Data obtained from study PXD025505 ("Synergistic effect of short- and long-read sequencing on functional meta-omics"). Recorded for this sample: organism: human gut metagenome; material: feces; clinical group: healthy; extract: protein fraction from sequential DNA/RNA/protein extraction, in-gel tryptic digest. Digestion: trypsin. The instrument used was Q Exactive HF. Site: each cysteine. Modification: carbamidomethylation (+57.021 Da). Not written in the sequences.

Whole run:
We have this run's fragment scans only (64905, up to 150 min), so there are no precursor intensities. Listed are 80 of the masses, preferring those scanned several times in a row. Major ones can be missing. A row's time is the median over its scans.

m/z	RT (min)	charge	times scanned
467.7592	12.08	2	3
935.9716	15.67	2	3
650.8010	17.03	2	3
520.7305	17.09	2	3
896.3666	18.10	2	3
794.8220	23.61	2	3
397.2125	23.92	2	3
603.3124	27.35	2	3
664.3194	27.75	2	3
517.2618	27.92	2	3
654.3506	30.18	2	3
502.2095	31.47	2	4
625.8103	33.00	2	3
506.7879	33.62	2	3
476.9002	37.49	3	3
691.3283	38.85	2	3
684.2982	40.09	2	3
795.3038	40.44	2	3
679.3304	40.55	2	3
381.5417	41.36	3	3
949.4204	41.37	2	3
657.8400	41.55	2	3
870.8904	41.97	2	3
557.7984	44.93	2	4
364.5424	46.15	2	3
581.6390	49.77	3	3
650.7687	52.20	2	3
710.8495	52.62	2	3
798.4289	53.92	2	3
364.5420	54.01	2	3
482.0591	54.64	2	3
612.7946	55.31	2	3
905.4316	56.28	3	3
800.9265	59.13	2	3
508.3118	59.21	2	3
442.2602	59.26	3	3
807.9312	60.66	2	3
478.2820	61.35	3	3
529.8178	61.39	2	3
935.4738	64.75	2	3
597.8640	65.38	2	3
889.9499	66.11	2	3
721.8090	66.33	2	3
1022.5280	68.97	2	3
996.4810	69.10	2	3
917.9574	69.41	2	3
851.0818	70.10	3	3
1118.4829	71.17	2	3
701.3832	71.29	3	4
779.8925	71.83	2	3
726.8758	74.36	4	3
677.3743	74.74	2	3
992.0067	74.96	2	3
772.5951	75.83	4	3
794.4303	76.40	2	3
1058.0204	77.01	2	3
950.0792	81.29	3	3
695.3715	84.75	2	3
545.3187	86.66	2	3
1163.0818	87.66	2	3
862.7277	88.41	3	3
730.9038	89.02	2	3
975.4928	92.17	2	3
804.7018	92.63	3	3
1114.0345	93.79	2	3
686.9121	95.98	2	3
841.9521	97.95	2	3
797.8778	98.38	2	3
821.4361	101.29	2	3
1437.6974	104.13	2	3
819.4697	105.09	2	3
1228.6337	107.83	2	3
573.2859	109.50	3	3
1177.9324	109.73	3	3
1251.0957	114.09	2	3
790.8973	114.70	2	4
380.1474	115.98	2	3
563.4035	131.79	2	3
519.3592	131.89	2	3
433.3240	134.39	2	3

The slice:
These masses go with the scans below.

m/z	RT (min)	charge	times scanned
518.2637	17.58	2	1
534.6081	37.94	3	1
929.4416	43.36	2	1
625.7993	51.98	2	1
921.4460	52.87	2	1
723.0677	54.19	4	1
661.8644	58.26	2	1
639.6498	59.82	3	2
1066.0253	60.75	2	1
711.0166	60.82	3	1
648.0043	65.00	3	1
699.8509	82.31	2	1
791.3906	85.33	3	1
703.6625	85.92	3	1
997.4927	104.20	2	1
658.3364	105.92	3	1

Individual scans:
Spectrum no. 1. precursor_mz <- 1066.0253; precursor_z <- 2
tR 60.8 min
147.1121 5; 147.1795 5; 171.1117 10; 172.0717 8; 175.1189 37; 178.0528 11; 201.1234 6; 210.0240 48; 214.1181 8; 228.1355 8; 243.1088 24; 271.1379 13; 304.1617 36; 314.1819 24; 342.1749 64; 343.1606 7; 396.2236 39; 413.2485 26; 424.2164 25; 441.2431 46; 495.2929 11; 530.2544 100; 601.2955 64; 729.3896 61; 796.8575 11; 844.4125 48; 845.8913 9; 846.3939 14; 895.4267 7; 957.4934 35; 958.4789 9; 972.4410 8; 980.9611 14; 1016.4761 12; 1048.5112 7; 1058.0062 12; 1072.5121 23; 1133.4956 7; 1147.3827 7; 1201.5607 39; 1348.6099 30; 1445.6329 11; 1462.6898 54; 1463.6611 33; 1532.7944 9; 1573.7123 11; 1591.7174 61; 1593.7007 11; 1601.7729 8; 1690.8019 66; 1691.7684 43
Best hit: VAGNVVENFEDIDKAPEER
Conf.: highly likely, 90%
Next best: none close
Ions assigned:
y1	175.1189
y2	304.1617
y4	530.2544
y5	601.2955
y6	729.3896
y7	844.4125
y8	957.4934
y9	1072.5121
y10	1201.5607
y12	1462.6898
y13	1591.7174
y14	1690.8019
y14++	845.8913
y15++	895.4267
y17++	980.9611
y18++	1016.4761
b2	171.1117
b3	228.1355
b4	342.1749
b5	441.2431
b15	1601.7729
y12-NH3	1445.6329
y13-H2O	1573.7123
y17-NH3++	972.4410
b5-NH3	424.2164
a4	314.1819
a5	413.2485
internal-GN	172.0717
internal-NV	214.1181
internal-AGN	243.1088
internal-GNV	271.1379
internal-VEN	343.1606
y14++ M+1	846.3939

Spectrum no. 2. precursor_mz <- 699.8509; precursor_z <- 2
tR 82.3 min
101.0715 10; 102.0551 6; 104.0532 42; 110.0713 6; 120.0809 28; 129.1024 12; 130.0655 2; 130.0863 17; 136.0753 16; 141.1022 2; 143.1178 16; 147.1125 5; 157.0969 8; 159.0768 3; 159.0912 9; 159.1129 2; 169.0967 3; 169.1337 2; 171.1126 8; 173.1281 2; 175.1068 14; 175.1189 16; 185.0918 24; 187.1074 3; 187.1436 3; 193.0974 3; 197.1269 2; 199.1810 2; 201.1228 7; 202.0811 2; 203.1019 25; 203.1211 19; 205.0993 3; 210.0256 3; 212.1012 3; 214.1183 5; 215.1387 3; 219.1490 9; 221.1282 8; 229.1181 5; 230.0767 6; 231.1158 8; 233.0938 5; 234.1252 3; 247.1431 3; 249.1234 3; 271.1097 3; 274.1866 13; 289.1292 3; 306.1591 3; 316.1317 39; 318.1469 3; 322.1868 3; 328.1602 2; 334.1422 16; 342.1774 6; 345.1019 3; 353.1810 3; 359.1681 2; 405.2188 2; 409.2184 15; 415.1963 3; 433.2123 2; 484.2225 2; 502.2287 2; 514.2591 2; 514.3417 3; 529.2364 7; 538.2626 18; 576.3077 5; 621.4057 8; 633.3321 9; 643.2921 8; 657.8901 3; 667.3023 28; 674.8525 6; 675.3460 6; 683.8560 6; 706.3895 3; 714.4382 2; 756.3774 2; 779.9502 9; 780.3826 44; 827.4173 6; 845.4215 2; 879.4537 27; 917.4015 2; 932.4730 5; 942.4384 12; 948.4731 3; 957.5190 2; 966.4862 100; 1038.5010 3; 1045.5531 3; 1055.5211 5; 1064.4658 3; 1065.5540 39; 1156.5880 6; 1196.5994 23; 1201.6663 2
Best hit: TTMVSVLEESFR
Conf.: almost certain, 99%
Next best: none close
Ions assigned:
y1	175.1189
y2	322.1868
y3	409.2184
y4	538.2626
y5	667.3023
y6	780.3826
y7	879.4537
y8	966.4862
y9	1065.5540
y10	1196.5994
b2	203.1019
b3	334.1422
b4	433.2123
y8-H2O	948.4731
b2-H2O	185.0918
b3-H2O	316.1317
b4-H2O	415.1963
b5-H2O	502.2287
a2	175.1068
a4	405.2188
internal-VS-CO	159.1129
internal-VS-H2O	169.0967
internal-VS	187.1074
internal-MV-CO	203.1211
internal-TM-CO	205.0993
internal-MV	231.1158
internal-TM	233.0938
internal-MVS	318.1469
imm. E	102.0551
imm. M	104.0532
imm. F	120.0809

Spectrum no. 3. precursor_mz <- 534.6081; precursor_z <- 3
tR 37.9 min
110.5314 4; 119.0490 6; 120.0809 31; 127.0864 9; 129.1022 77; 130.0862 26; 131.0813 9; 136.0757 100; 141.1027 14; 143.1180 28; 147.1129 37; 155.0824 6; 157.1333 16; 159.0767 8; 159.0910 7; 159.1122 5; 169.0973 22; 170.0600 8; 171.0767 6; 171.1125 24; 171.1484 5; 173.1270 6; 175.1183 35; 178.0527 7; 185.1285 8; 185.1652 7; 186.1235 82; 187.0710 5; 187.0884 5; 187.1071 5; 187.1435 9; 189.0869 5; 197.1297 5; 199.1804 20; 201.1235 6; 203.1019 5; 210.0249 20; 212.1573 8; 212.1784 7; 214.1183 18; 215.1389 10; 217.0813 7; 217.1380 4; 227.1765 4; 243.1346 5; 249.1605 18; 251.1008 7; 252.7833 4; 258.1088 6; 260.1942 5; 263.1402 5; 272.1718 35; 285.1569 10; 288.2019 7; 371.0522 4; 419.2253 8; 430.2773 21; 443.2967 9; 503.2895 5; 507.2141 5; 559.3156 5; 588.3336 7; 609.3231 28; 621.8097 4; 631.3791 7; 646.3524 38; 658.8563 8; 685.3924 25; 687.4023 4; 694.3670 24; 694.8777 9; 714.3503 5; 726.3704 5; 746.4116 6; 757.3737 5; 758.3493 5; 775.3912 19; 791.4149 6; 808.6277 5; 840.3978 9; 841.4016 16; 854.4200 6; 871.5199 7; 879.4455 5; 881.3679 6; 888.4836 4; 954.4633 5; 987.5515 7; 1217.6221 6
Best hit: unassigned

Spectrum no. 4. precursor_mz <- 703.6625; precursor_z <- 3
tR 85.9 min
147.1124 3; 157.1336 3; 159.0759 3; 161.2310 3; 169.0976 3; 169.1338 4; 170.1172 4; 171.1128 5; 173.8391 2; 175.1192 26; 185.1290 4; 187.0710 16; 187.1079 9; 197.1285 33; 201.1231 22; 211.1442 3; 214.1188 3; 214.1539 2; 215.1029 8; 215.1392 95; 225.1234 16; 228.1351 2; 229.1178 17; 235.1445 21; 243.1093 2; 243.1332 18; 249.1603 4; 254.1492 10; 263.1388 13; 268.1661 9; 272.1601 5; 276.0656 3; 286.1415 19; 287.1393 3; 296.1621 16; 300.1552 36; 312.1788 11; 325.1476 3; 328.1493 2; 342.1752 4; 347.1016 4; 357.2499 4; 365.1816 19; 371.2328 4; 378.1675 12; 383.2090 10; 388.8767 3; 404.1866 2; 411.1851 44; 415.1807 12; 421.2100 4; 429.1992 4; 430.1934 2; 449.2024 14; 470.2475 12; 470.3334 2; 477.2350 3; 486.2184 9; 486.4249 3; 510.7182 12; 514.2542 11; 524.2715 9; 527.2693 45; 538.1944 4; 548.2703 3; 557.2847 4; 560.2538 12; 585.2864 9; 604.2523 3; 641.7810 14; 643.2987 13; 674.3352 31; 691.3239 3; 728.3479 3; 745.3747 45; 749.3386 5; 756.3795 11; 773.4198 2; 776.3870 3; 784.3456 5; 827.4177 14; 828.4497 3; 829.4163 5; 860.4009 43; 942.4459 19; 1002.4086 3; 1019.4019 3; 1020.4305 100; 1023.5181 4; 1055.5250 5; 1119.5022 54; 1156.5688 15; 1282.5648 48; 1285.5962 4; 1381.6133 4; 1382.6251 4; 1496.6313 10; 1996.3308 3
Best hit: ELADLADVYVCDAFGSAHR
Conf.: almost certain, 99%
Next best: none close
Ions assigned:
y1	175.1192
y2	312.1788
y3	383.2090
y4	470.2475
y5	527.2693
y6	674.3352
y7	745.3747
y8	860.4009
y9	1020.4305
y9++	510.7182
y10	1119.5022
y10++	560.2538
y11	1282.5648
y11++	641.7810
y12	1381.6133
y12++	691.3239
y14++	784.3456
b2	243.1332
b4	429.1992
b7	728.3479
b8	827.4177
y9-H2O	1002.4086
b2-H2O	225.1234
b3-H2O	296.1621
b4-H2O	411.1851
b5-H2O	524.2715
a2	215.1392
internal-LA-CO	157.1336
internal-SA	159.0759
internal-LA	185.1290
internal-AD	187.0710
internal-DV-CO	187.1079
internal-DL-CO	201.1231
internal-DV	215.1029
internal-DL	229.1178
internal-VY-CO	235.1445
internal-VY	263.1388
internal-CD	276.0656
internal-ADV	286.1415
internal-LAD	300.1552
internal-CDA	347.1016
internal-DVY	378.1675
internal-DLAD	415.1807
internal-ADVY	449.2024
internal-DVYV	477.2350
internal-YVCD	538.1944
y12 M+1	1382.6251

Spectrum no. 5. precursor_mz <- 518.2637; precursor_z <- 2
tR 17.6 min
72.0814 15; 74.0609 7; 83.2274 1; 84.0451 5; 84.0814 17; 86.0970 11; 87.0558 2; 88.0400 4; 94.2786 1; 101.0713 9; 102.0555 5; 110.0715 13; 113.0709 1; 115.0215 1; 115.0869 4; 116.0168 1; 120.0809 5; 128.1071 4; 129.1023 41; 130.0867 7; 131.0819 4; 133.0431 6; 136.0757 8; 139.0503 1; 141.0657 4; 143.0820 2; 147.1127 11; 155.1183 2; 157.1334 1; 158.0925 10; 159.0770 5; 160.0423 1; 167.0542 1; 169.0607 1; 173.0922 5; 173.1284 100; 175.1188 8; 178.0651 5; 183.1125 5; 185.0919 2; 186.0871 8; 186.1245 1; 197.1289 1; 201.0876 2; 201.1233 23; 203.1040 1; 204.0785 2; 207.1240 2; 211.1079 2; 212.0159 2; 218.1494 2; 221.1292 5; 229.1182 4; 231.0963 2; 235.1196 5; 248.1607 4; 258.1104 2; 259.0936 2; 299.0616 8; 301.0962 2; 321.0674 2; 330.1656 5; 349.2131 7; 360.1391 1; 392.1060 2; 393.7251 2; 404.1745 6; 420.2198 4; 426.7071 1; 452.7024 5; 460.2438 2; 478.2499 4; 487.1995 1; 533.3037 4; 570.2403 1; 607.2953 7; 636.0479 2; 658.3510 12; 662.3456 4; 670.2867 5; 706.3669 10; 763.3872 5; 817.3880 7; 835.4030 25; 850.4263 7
Best hit: TVEVEETTK
Conf.: almost certain, 99%
Next best: none close
Ions assigned:
y1	147.1127
y2	248.1607
y4	478.2499
y5	607.2953
y6	706.3669
y7	835.4030
b2	201.1233
b3	330.1656
y1-H2O	129.1023
y1-NH3	130.0867
y4-H2O	460.2438
y7-H2O	817.3880
b2-H2O	183.1125
a1	74.0609
a2	173.1284
internal-TT-H2O	185.0919
internal-TT	203.1040
internal-VE-H2O	211.1079
internal-VE	229.1182
internal-ET	231.0963
internal-EE	259.0936
internal-EET	360.1391
internal-EVEE	487.1995
imm. V	72.0814
imm. E-H2O	84.0451
imm. K-NH3	84.0814
imm. E	102.0555

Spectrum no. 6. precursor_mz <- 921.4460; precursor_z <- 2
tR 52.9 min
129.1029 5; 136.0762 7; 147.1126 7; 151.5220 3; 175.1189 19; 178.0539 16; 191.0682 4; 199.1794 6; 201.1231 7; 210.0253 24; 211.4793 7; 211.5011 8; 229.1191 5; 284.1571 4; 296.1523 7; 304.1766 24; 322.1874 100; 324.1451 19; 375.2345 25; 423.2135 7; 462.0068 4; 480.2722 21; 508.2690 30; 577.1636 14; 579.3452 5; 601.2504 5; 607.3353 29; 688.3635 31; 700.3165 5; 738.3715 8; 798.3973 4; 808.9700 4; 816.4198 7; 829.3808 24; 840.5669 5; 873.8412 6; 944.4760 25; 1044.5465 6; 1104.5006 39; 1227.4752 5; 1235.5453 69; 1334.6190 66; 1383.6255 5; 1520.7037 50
Best hit: ALHWVMCGAQPTDTVR
Conf.: almost certain, 99%
Next best: none close
Ions assigned:
y1	175.1189
y3	375.2345
y6	688.3635
y7	816.4198
y9	944.4760
y10	1104.5006
y11	1235.5453
y12	1334.6190
y13	1520.7037
y14++	829.3808
b3	322.1874
b4	508.2690
b5	607.3353
b6	738.3715
b3-H2O	304.1766
a4	480.2722
internal-TV	201.1231
internal-HW-CO	296.1523
internal-HW	324.1451
internal-HWV	423.2135

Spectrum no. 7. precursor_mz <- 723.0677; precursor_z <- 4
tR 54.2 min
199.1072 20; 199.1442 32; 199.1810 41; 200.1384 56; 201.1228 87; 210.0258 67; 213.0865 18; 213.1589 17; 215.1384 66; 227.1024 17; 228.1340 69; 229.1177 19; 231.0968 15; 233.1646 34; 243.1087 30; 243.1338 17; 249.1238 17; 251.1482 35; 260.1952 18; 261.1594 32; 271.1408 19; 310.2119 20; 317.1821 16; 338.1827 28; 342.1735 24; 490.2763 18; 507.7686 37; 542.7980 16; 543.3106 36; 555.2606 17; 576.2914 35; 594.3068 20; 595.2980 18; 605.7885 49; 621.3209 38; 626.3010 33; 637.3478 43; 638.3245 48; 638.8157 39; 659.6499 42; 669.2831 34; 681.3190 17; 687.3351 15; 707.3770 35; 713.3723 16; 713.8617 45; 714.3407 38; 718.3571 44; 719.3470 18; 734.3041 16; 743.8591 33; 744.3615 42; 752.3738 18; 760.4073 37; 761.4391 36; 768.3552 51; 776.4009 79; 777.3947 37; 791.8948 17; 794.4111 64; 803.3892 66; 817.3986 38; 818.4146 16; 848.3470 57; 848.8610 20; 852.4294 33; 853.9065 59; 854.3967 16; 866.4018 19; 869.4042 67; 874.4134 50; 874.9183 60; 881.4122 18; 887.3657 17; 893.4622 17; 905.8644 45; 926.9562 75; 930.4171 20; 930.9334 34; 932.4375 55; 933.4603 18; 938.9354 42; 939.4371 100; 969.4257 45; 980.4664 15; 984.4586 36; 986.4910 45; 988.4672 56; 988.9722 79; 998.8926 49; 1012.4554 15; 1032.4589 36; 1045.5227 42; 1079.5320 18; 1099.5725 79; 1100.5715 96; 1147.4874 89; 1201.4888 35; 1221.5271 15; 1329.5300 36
Best hit: IGATHGGISVGEDGATHQCCEDFALMR
Conf.: highly likely, 90%
Next best: none close
Ions assigned:
y4	490.2763
y5	637.3478
y6	752.3738
y7	881.4122
y9	1201.4888
y10	1329.5300
y14++	848.3470
y15++	905.8644
y17++	998.8926
b7	594.3068
b8	707.3770
b9	794.4111
b10	893.4622
b12	1079.5320
b14++	626.3010
b7-H2O	576.2914
b9-H2O	776.4009

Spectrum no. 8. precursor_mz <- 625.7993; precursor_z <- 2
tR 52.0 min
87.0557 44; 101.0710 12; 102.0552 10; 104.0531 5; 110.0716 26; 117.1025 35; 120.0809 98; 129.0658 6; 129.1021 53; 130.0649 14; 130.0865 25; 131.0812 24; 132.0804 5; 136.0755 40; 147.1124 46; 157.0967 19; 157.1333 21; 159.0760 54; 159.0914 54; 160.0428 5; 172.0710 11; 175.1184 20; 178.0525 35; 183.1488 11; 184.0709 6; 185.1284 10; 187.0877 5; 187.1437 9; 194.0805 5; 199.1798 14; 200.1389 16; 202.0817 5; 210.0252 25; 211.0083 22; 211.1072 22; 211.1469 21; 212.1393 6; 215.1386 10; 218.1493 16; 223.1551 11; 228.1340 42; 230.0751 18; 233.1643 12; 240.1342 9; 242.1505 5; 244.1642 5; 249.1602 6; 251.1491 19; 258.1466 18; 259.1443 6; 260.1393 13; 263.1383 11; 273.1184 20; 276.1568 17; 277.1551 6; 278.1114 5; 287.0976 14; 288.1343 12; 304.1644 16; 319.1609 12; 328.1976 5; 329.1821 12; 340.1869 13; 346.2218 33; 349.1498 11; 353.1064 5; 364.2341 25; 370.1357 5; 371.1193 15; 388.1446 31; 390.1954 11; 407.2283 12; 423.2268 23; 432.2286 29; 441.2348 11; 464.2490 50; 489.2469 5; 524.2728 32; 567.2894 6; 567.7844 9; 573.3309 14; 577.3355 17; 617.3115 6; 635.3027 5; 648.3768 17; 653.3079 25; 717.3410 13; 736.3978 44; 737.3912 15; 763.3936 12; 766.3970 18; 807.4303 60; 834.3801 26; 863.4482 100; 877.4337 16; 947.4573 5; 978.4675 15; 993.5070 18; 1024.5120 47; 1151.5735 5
Best hit: TGNDPLETFEK
Conf.: almost certain, 99%
Next best: none close
Ions assigned:
y1	147.1124
y2	276.1568
y3	423.2268
y4	524.2728
y5	653.3079
y6	766.3970
y7	863.4482
y7++	432.2286
y8	978.4675
b2	159.0760
b3	273.1184
b4	388.1446
y1-H2O	129.1021
y1-NH3	130.0865
y2-H2O	258.1466
y5-H2O	635.3027
b4-H2O	370.1357
b4-NH3	371.1193
a2	131.0812
internal-GND	287.0976
internal-PLE	340.1869
internal-PLET	441.2348
internal-PLETFE	717.3410
imm. N	87.0557
imm. E	102.0552
imm. F	120.0809

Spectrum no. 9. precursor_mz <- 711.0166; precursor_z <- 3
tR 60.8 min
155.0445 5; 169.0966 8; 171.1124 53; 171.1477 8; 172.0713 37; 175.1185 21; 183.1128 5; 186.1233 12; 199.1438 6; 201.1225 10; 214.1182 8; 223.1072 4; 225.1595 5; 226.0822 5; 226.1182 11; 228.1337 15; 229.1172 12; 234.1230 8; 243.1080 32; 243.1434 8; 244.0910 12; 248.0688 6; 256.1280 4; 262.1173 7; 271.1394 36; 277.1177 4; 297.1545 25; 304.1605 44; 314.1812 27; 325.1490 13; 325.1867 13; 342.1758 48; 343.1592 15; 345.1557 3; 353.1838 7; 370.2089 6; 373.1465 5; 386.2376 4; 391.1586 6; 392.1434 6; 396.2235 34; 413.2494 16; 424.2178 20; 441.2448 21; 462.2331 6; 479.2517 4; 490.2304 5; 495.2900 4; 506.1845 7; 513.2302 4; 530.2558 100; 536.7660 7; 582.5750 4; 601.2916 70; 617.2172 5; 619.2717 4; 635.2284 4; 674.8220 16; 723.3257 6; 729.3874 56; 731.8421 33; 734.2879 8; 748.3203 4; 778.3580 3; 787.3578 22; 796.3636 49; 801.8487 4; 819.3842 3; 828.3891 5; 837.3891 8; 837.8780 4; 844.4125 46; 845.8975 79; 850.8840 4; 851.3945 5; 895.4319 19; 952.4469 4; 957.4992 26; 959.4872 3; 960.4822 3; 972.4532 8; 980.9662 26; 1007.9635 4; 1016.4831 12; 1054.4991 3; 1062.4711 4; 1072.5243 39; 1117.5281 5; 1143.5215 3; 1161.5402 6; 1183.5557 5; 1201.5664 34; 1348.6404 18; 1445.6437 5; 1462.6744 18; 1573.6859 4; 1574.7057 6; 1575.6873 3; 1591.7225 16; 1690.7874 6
Same neutral mass as scan 1, at another charge and at about the same time. The peaks in common include that scan's y10, y12, y13, y14, y14++, y15++, y17++ and y18++.
Best hit: VAGNVVENFEDIDKAPEER
Conf.: almost certain, 99%
Next best: none close
Ions assigned:
y1	175.1185
y2	304.1605
y4	530.2558
y5	601.2916
y6	729.3874
y7	844.4125
y8	957.4992
y8++	479.2517
y9	1072.5243
y9++	536.7660
y10	1201.5664
y11	1348.6404
y11++	674.8220
y12	1462.6744
y12++	731.8421
y13	1591.7225
y13++	796.3636
y14	1690.7874
y14++	845.8975
y15++	895.4319
y16++	952.4469
y17++	980.9662
y18++	1016.4831
b2	171.1124
b3	228.1337
b4	342.1758
b5	441.2448
y4-NH3	513.2302
y10-H2O	1183.5557
y12-NH3	1445.6437
y12-NH3++	723.3257
y13-NH3	1574.7057
y13-H2O++	787.3578
y14-NH3++	837.3891
y17-NH3++	972.4532
y18-NH3++	1007.9635
b4-NH3	325.1490
b5-NH3	424.2178
a4	314.1812
a5	413.2494
internal-AP	169.0966
internal-VV-CO	171.1477
internal-GN	172.0713
internal-NV-CO	186.1233
internal-VV	199.1438
internal-VE-CO	201.1225
internal-NV	214.1182
internal-EN-H2O	226.0822
internal-VE	229.1172
internal-NF-CO	234.1230
internal-AGN	243.1080
internal-EN	244.0910
internal-NF	262.1173
internal-GNV	271.1394
internal-FE	277.1177
internal-VEN	343.1592
internal-GNVV	370.2089
internal-ENF	391.1586
internal-FED	392.1434
internal-VENF	490.2304
internal-NFED	506.1845

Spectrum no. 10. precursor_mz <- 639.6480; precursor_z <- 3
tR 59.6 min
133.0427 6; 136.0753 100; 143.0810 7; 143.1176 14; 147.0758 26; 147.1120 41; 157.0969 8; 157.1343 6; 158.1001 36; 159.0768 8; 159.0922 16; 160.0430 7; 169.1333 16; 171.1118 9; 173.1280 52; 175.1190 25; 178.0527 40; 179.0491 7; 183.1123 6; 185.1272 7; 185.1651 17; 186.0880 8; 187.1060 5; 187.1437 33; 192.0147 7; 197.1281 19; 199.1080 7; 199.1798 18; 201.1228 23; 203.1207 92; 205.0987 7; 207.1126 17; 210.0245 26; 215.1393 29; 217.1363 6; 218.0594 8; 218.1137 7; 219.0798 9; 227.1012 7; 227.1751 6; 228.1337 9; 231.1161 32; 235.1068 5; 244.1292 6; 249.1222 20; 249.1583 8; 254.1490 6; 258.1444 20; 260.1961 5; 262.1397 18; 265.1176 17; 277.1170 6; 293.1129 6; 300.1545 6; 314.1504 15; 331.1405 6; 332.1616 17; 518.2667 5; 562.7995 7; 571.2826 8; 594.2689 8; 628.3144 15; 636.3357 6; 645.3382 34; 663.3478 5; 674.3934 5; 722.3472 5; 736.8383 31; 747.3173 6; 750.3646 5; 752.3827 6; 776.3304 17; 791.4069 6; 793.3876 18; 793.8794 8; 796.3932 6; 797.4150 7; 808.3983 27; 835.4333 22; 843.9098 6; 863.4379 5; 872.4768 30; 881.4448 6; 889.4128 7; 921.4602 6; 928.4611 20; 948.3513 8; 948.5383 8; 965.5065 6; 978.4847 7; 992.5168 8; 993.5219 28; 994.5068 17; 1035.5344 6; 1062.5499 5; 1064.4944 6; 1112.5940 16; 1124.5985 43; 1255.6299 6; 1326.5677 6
Best hit: MVTLGCMPVHETVSIDK
Conf.: almost certain, 99%
Next best: none close
Ions assigned:
y1	147.1120
y2	262.1397
y7	791.4069
y8	928.4611
y10	1124.5985
y10++	562.7995
y11	1255.6299
y11++	628.3144
y13++	736.8383
y14++	793.3876
y15++	843.9098
b2	231.1161
b3	332.1616
y2-H2O	244.1292
y6-NH3	645.3382
b3-H2O	314.1504
a2	203.1207
internal-LGC	331.1405
internal-PVHETV	663.3478
imm. C(cam)	133.0427

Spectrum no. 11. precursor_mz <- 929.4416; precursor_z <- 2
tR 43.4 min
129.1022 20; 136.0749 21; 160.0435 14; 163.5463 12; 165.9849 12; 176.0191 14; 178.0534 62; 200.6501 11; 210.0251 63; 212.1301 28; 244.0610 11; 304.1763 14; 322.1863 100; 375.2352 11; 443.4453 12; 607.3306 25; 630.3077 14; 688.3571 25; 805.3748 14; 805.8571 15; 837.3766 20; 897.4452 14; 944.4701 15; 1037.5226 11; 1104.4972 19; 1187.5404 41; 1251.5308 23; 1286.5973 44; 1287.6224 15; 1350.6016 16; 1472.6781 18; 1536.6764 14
Compared with scan 6, the neutral mass is about 15.99 Da heavier. Recurring here: that scan's b3, b5, y3, y6, y9 and y10. Shifted by that mass, divided by the ion's charge: that scan's y11 to 1251.5308, y12 to 1350.6016, y13 to 1536.6764, y14++ to 837.3766.
Best hit: ALHWVM(ox)CGAQPTDTVR
Conf.: almost certain, 99%
Next best: none close
Ions assigned:
y3	375.2352
y6	688.3571
y9	944.4701
y10	1104.4972
y11	1251.5308
y12	1350.6016
y13	1536.6764
y14++	837.3766
b3	322.1863
b5	607.3306
y11-CH4SO	1187.5404
y12-CH4SO	1286.5973
y13-CH4SO	1472.6781
y14-CH4SO++	805.3748
b3-H2O	304.1763

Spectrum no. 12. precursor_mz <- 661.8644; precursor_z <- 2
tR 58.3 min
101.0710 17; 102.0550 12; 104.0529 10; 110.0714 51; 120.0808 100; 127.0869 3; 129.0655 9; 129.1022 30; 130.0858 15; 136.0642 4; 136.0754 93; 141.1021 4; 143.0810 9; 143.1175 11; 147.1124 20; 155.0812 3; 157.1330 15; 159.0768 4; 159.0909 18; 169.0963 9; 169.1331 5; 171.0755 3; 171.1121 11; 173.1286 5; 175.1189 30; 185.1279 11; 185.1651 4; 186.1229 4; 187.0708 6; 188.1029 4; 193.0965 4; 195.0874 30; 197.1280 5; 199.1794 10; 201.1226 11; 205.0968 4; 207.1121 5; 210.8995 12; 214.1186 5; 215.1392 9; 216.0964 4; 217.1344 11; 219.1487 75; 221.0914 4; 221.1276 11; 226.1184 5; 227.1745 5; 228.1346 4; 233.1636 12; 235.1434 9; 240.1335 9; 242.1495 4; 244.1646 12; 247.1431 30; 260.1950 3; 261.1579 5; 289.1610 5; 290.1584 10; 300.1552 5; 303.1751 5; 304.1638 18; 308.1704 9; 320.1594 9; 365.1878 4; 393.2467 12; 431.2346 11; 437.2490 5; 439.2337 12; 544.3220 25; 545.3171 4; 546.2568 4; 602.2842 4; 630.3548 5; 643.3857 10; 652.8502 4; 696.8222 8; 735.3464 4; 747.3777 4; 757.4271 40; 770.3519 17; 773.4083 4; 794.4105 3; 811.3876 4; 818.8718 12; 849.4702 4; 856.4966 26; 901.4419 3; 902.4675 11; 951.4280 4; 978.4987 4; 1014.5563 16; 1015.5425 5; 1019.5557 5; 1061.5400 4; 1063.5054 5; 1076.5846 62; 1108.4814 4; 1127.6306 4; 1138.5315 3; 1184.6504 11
Best hit: FVGYVNVIQQR
Conf.: almost certain, 99%
Next best: none close
Ions assigned:
y1	175.1189
y2	303.1751
y3	431.2346
y4	544.3220
y5	643.3857
y6	757.4271
y7	856.4966
y8	1019.5557
y9	1076.5846
b2	247.1431
b3	304.1638
a2	219.1487
prec-H2O++	652.8502
internal-VN-CO	186.1229
internal-GY-CO	193.0965
internal-VN	214.1186
internal-GY	221.0914
internal-IQ	242.1495
internal-VGY	320.1594
imm. Q	101.0710
imm. F	120.0808
imm. Y	136.0754
Another precursor seems to contribute: HGIGIVDIVENR, 2+, precursor 661.36. Ions: b2 195.0874, y2 289.1610, b3 308.1704, y5 630.3548, y9 1014.5563, y10 1127.6306

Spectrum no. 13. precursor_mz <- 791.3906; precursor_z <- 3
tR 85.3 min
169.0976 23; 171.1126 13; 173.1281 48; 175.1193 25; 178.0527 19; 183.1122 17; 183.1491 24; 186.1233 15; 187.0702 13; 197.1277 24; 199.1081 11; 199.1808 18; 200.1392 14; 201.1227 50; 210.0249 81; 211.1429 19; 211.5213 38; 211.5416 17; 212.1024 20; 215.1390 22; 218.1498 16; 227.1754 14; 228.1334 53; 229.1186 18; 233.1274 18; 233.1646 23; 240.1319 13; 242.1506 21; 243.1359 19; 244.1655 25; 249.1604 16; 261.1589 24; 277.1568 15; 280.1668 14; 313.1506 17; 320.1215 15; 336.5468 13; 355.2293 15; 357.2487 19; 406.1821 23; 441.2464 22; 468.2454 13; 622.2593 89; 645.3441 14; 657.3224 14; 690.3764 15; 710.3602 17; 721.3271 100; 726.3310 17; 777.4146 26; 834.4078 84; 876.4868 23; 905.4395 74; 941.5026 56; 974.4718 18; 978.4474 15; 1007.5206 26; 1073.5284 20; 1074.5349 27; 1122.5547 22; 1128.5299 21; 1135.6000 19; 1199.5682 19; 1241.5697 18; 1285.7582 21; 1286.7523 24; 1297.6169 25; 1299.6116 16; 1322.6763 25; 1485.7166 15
Best hit: KDYWILNYSNPAAIVSEACR picked at isotope +2
Conf.: highly likely, 90%
Next best: none close
Ions assigned:
y1	175.1193
y3	406.1821
y5	622.2593
y6	721.3271
y7	834.4078
y8	905.4395
y10	1073.5284
b10	1297.6169
b17-NH3++	974.4718
internal-PAA	240.1319
internal-AAIV	355.2293
y10 M+1	1074.5349

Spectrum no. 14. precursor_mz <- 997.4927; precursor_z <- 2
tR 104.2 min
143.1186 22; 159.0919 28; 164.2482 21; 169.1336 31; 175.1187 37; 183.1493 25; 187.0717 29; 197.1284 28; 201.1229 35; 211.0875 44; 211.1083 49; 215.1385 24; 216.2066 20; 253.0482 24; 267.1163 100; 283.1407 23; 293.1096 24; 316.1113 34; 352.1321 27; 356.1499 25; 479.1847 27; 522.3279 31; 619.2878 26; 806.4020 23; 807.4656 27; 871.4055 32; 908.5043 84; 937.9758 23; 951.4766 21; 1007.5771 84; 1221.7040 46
Best hit: MYGEEYTLVTVADYVLK
Conf.: highly likely, 90%
Next best: none close
Ions assigned:
y4	522.3279
y7	807.4656
y8	908.5043
y9	1007.5771
y11	1221.7040
b3	352.1321
a2	267.1163
internal-GEE	316.1113

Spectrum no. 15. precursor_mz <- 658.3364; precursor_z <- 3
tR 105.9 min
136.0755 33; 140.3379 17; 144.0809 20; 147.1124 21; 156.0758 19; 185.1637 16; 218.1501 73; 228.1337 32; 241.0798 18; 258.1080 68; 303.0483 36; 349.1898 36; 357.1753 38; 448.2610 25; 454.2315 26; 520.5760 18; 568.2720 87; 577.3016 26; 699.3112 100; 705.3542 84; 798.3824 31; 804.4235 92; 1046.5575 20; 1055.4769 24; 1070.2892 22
Best hit: PINENMVQEIVQEVMAK picked at isotope +1
Conf.: almost certain, 99%
Next best: none close
Ions assigned:
y1	147.1124
y2	218.1501
y3	349.1898
y4	448.2610
y5	577.3016
y6	705.3542
y7	804.4235
y9	1046.5575
b4	454.2315
b5	568.2720
b6	699.3112
b7	798.3824
b9	1055.4769
internal-IN	228.1337
internal-QE	258.1080
internal-INE	357.1753

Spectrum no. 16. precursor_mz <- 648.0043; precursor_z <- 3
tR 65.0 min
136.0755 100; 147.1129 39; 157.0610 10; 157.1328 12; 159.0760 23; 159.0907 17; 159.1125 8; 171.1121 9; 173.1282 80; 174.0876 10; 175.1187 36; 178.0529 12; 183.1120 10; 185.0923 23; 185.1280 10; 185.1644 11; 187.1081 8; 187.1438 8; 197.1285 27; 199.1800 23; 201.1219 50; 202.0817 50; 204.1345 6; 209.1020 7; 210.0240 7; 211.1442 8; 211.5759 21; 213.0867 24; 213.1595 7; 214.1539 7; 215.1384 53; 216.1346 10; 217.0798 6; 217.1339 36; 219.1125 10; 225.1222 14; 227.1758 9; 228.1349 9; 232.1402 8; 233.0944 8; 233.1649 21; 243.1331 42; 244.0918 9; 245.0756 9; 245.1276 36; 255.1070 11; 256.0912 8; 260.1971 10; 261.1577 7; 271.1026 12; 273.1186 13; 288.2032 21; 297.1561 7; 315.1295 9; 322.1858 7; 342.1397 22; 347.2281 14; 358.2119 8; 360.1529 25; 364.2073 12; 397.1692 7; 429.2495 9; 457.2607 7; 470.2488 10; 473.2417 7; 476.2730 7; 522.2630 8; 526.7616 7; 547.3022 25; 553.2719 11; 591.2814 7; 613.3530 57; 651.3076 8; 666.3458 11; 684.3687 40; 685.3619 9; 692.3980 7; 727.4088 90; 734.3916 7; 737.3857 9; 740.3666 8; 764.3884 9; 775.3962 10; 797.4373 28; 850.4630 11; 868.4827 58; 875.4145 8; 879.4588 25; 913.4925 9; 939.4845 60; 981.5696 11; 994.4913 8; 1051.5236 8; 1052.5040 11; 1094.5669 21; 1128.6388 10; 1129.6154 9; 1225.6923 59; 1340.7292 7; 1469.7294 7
Best hit: ISNSAEDPFIAIHAESKL
Conf.: almost certain, 99%
Next best: none close
Ions assigned:
y2	260.1971
y3	347.2281
y4	476.2730
y5	547.3022
y6	684.3687
y7	797.4373
y8	868.4827
y9	981.5696
y10	1128.6388
y11	1225.6923
y11++	613.3530
y12	1340.7292
b2	201.1219
b5	473.2417
y6-H2O	666.3458
y8-H2O	850.4630
b2-H2O	183.1120
b3-H2O	297.1561
a2	173.1282
internal-NSA-H2O	255.1070
internal-NSA	273.1186
internal-AIH	322.1858
internal-PFI	358.2119
internal-DPF	360.1529
internal-PFIA	429.2495

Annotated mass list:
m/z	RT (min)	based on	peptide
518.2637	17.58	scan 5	TVEVEETTK
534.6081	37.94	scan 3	unassigned
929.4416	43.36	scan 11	ALHWVM(ox)CGAQPTDTVR
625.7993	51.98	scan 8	TGNDPLETFEK
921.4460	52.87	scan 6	ALHWVMCGAQPTDTVR
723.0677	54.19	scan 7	IGATHGGISVGEDGATHQCCEDFALMR
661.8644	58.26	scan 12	FVGYVNVIQQR
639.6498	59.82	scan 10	MVTLGCMPVHETVSIDK
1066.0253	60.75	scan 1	VAGNVVENFEDIDKAPEER
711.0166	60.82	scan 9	VAGNVVENFEDIDKAPEER
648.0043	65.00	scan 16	ISNSAEDPFIAIHAESKL
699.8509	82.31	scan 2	TTMVSVLEESFR
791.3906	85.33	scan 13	KDYWILNYSNPAAIVSEACR picked at isotope +2
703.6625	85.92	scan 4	ELADLADVYVCDAFGSAHR
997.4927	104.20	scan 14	MYGEEYTLVTVADYVLK
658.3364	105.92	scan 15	PINENMVQEIVQEVMAK picked at isotope +1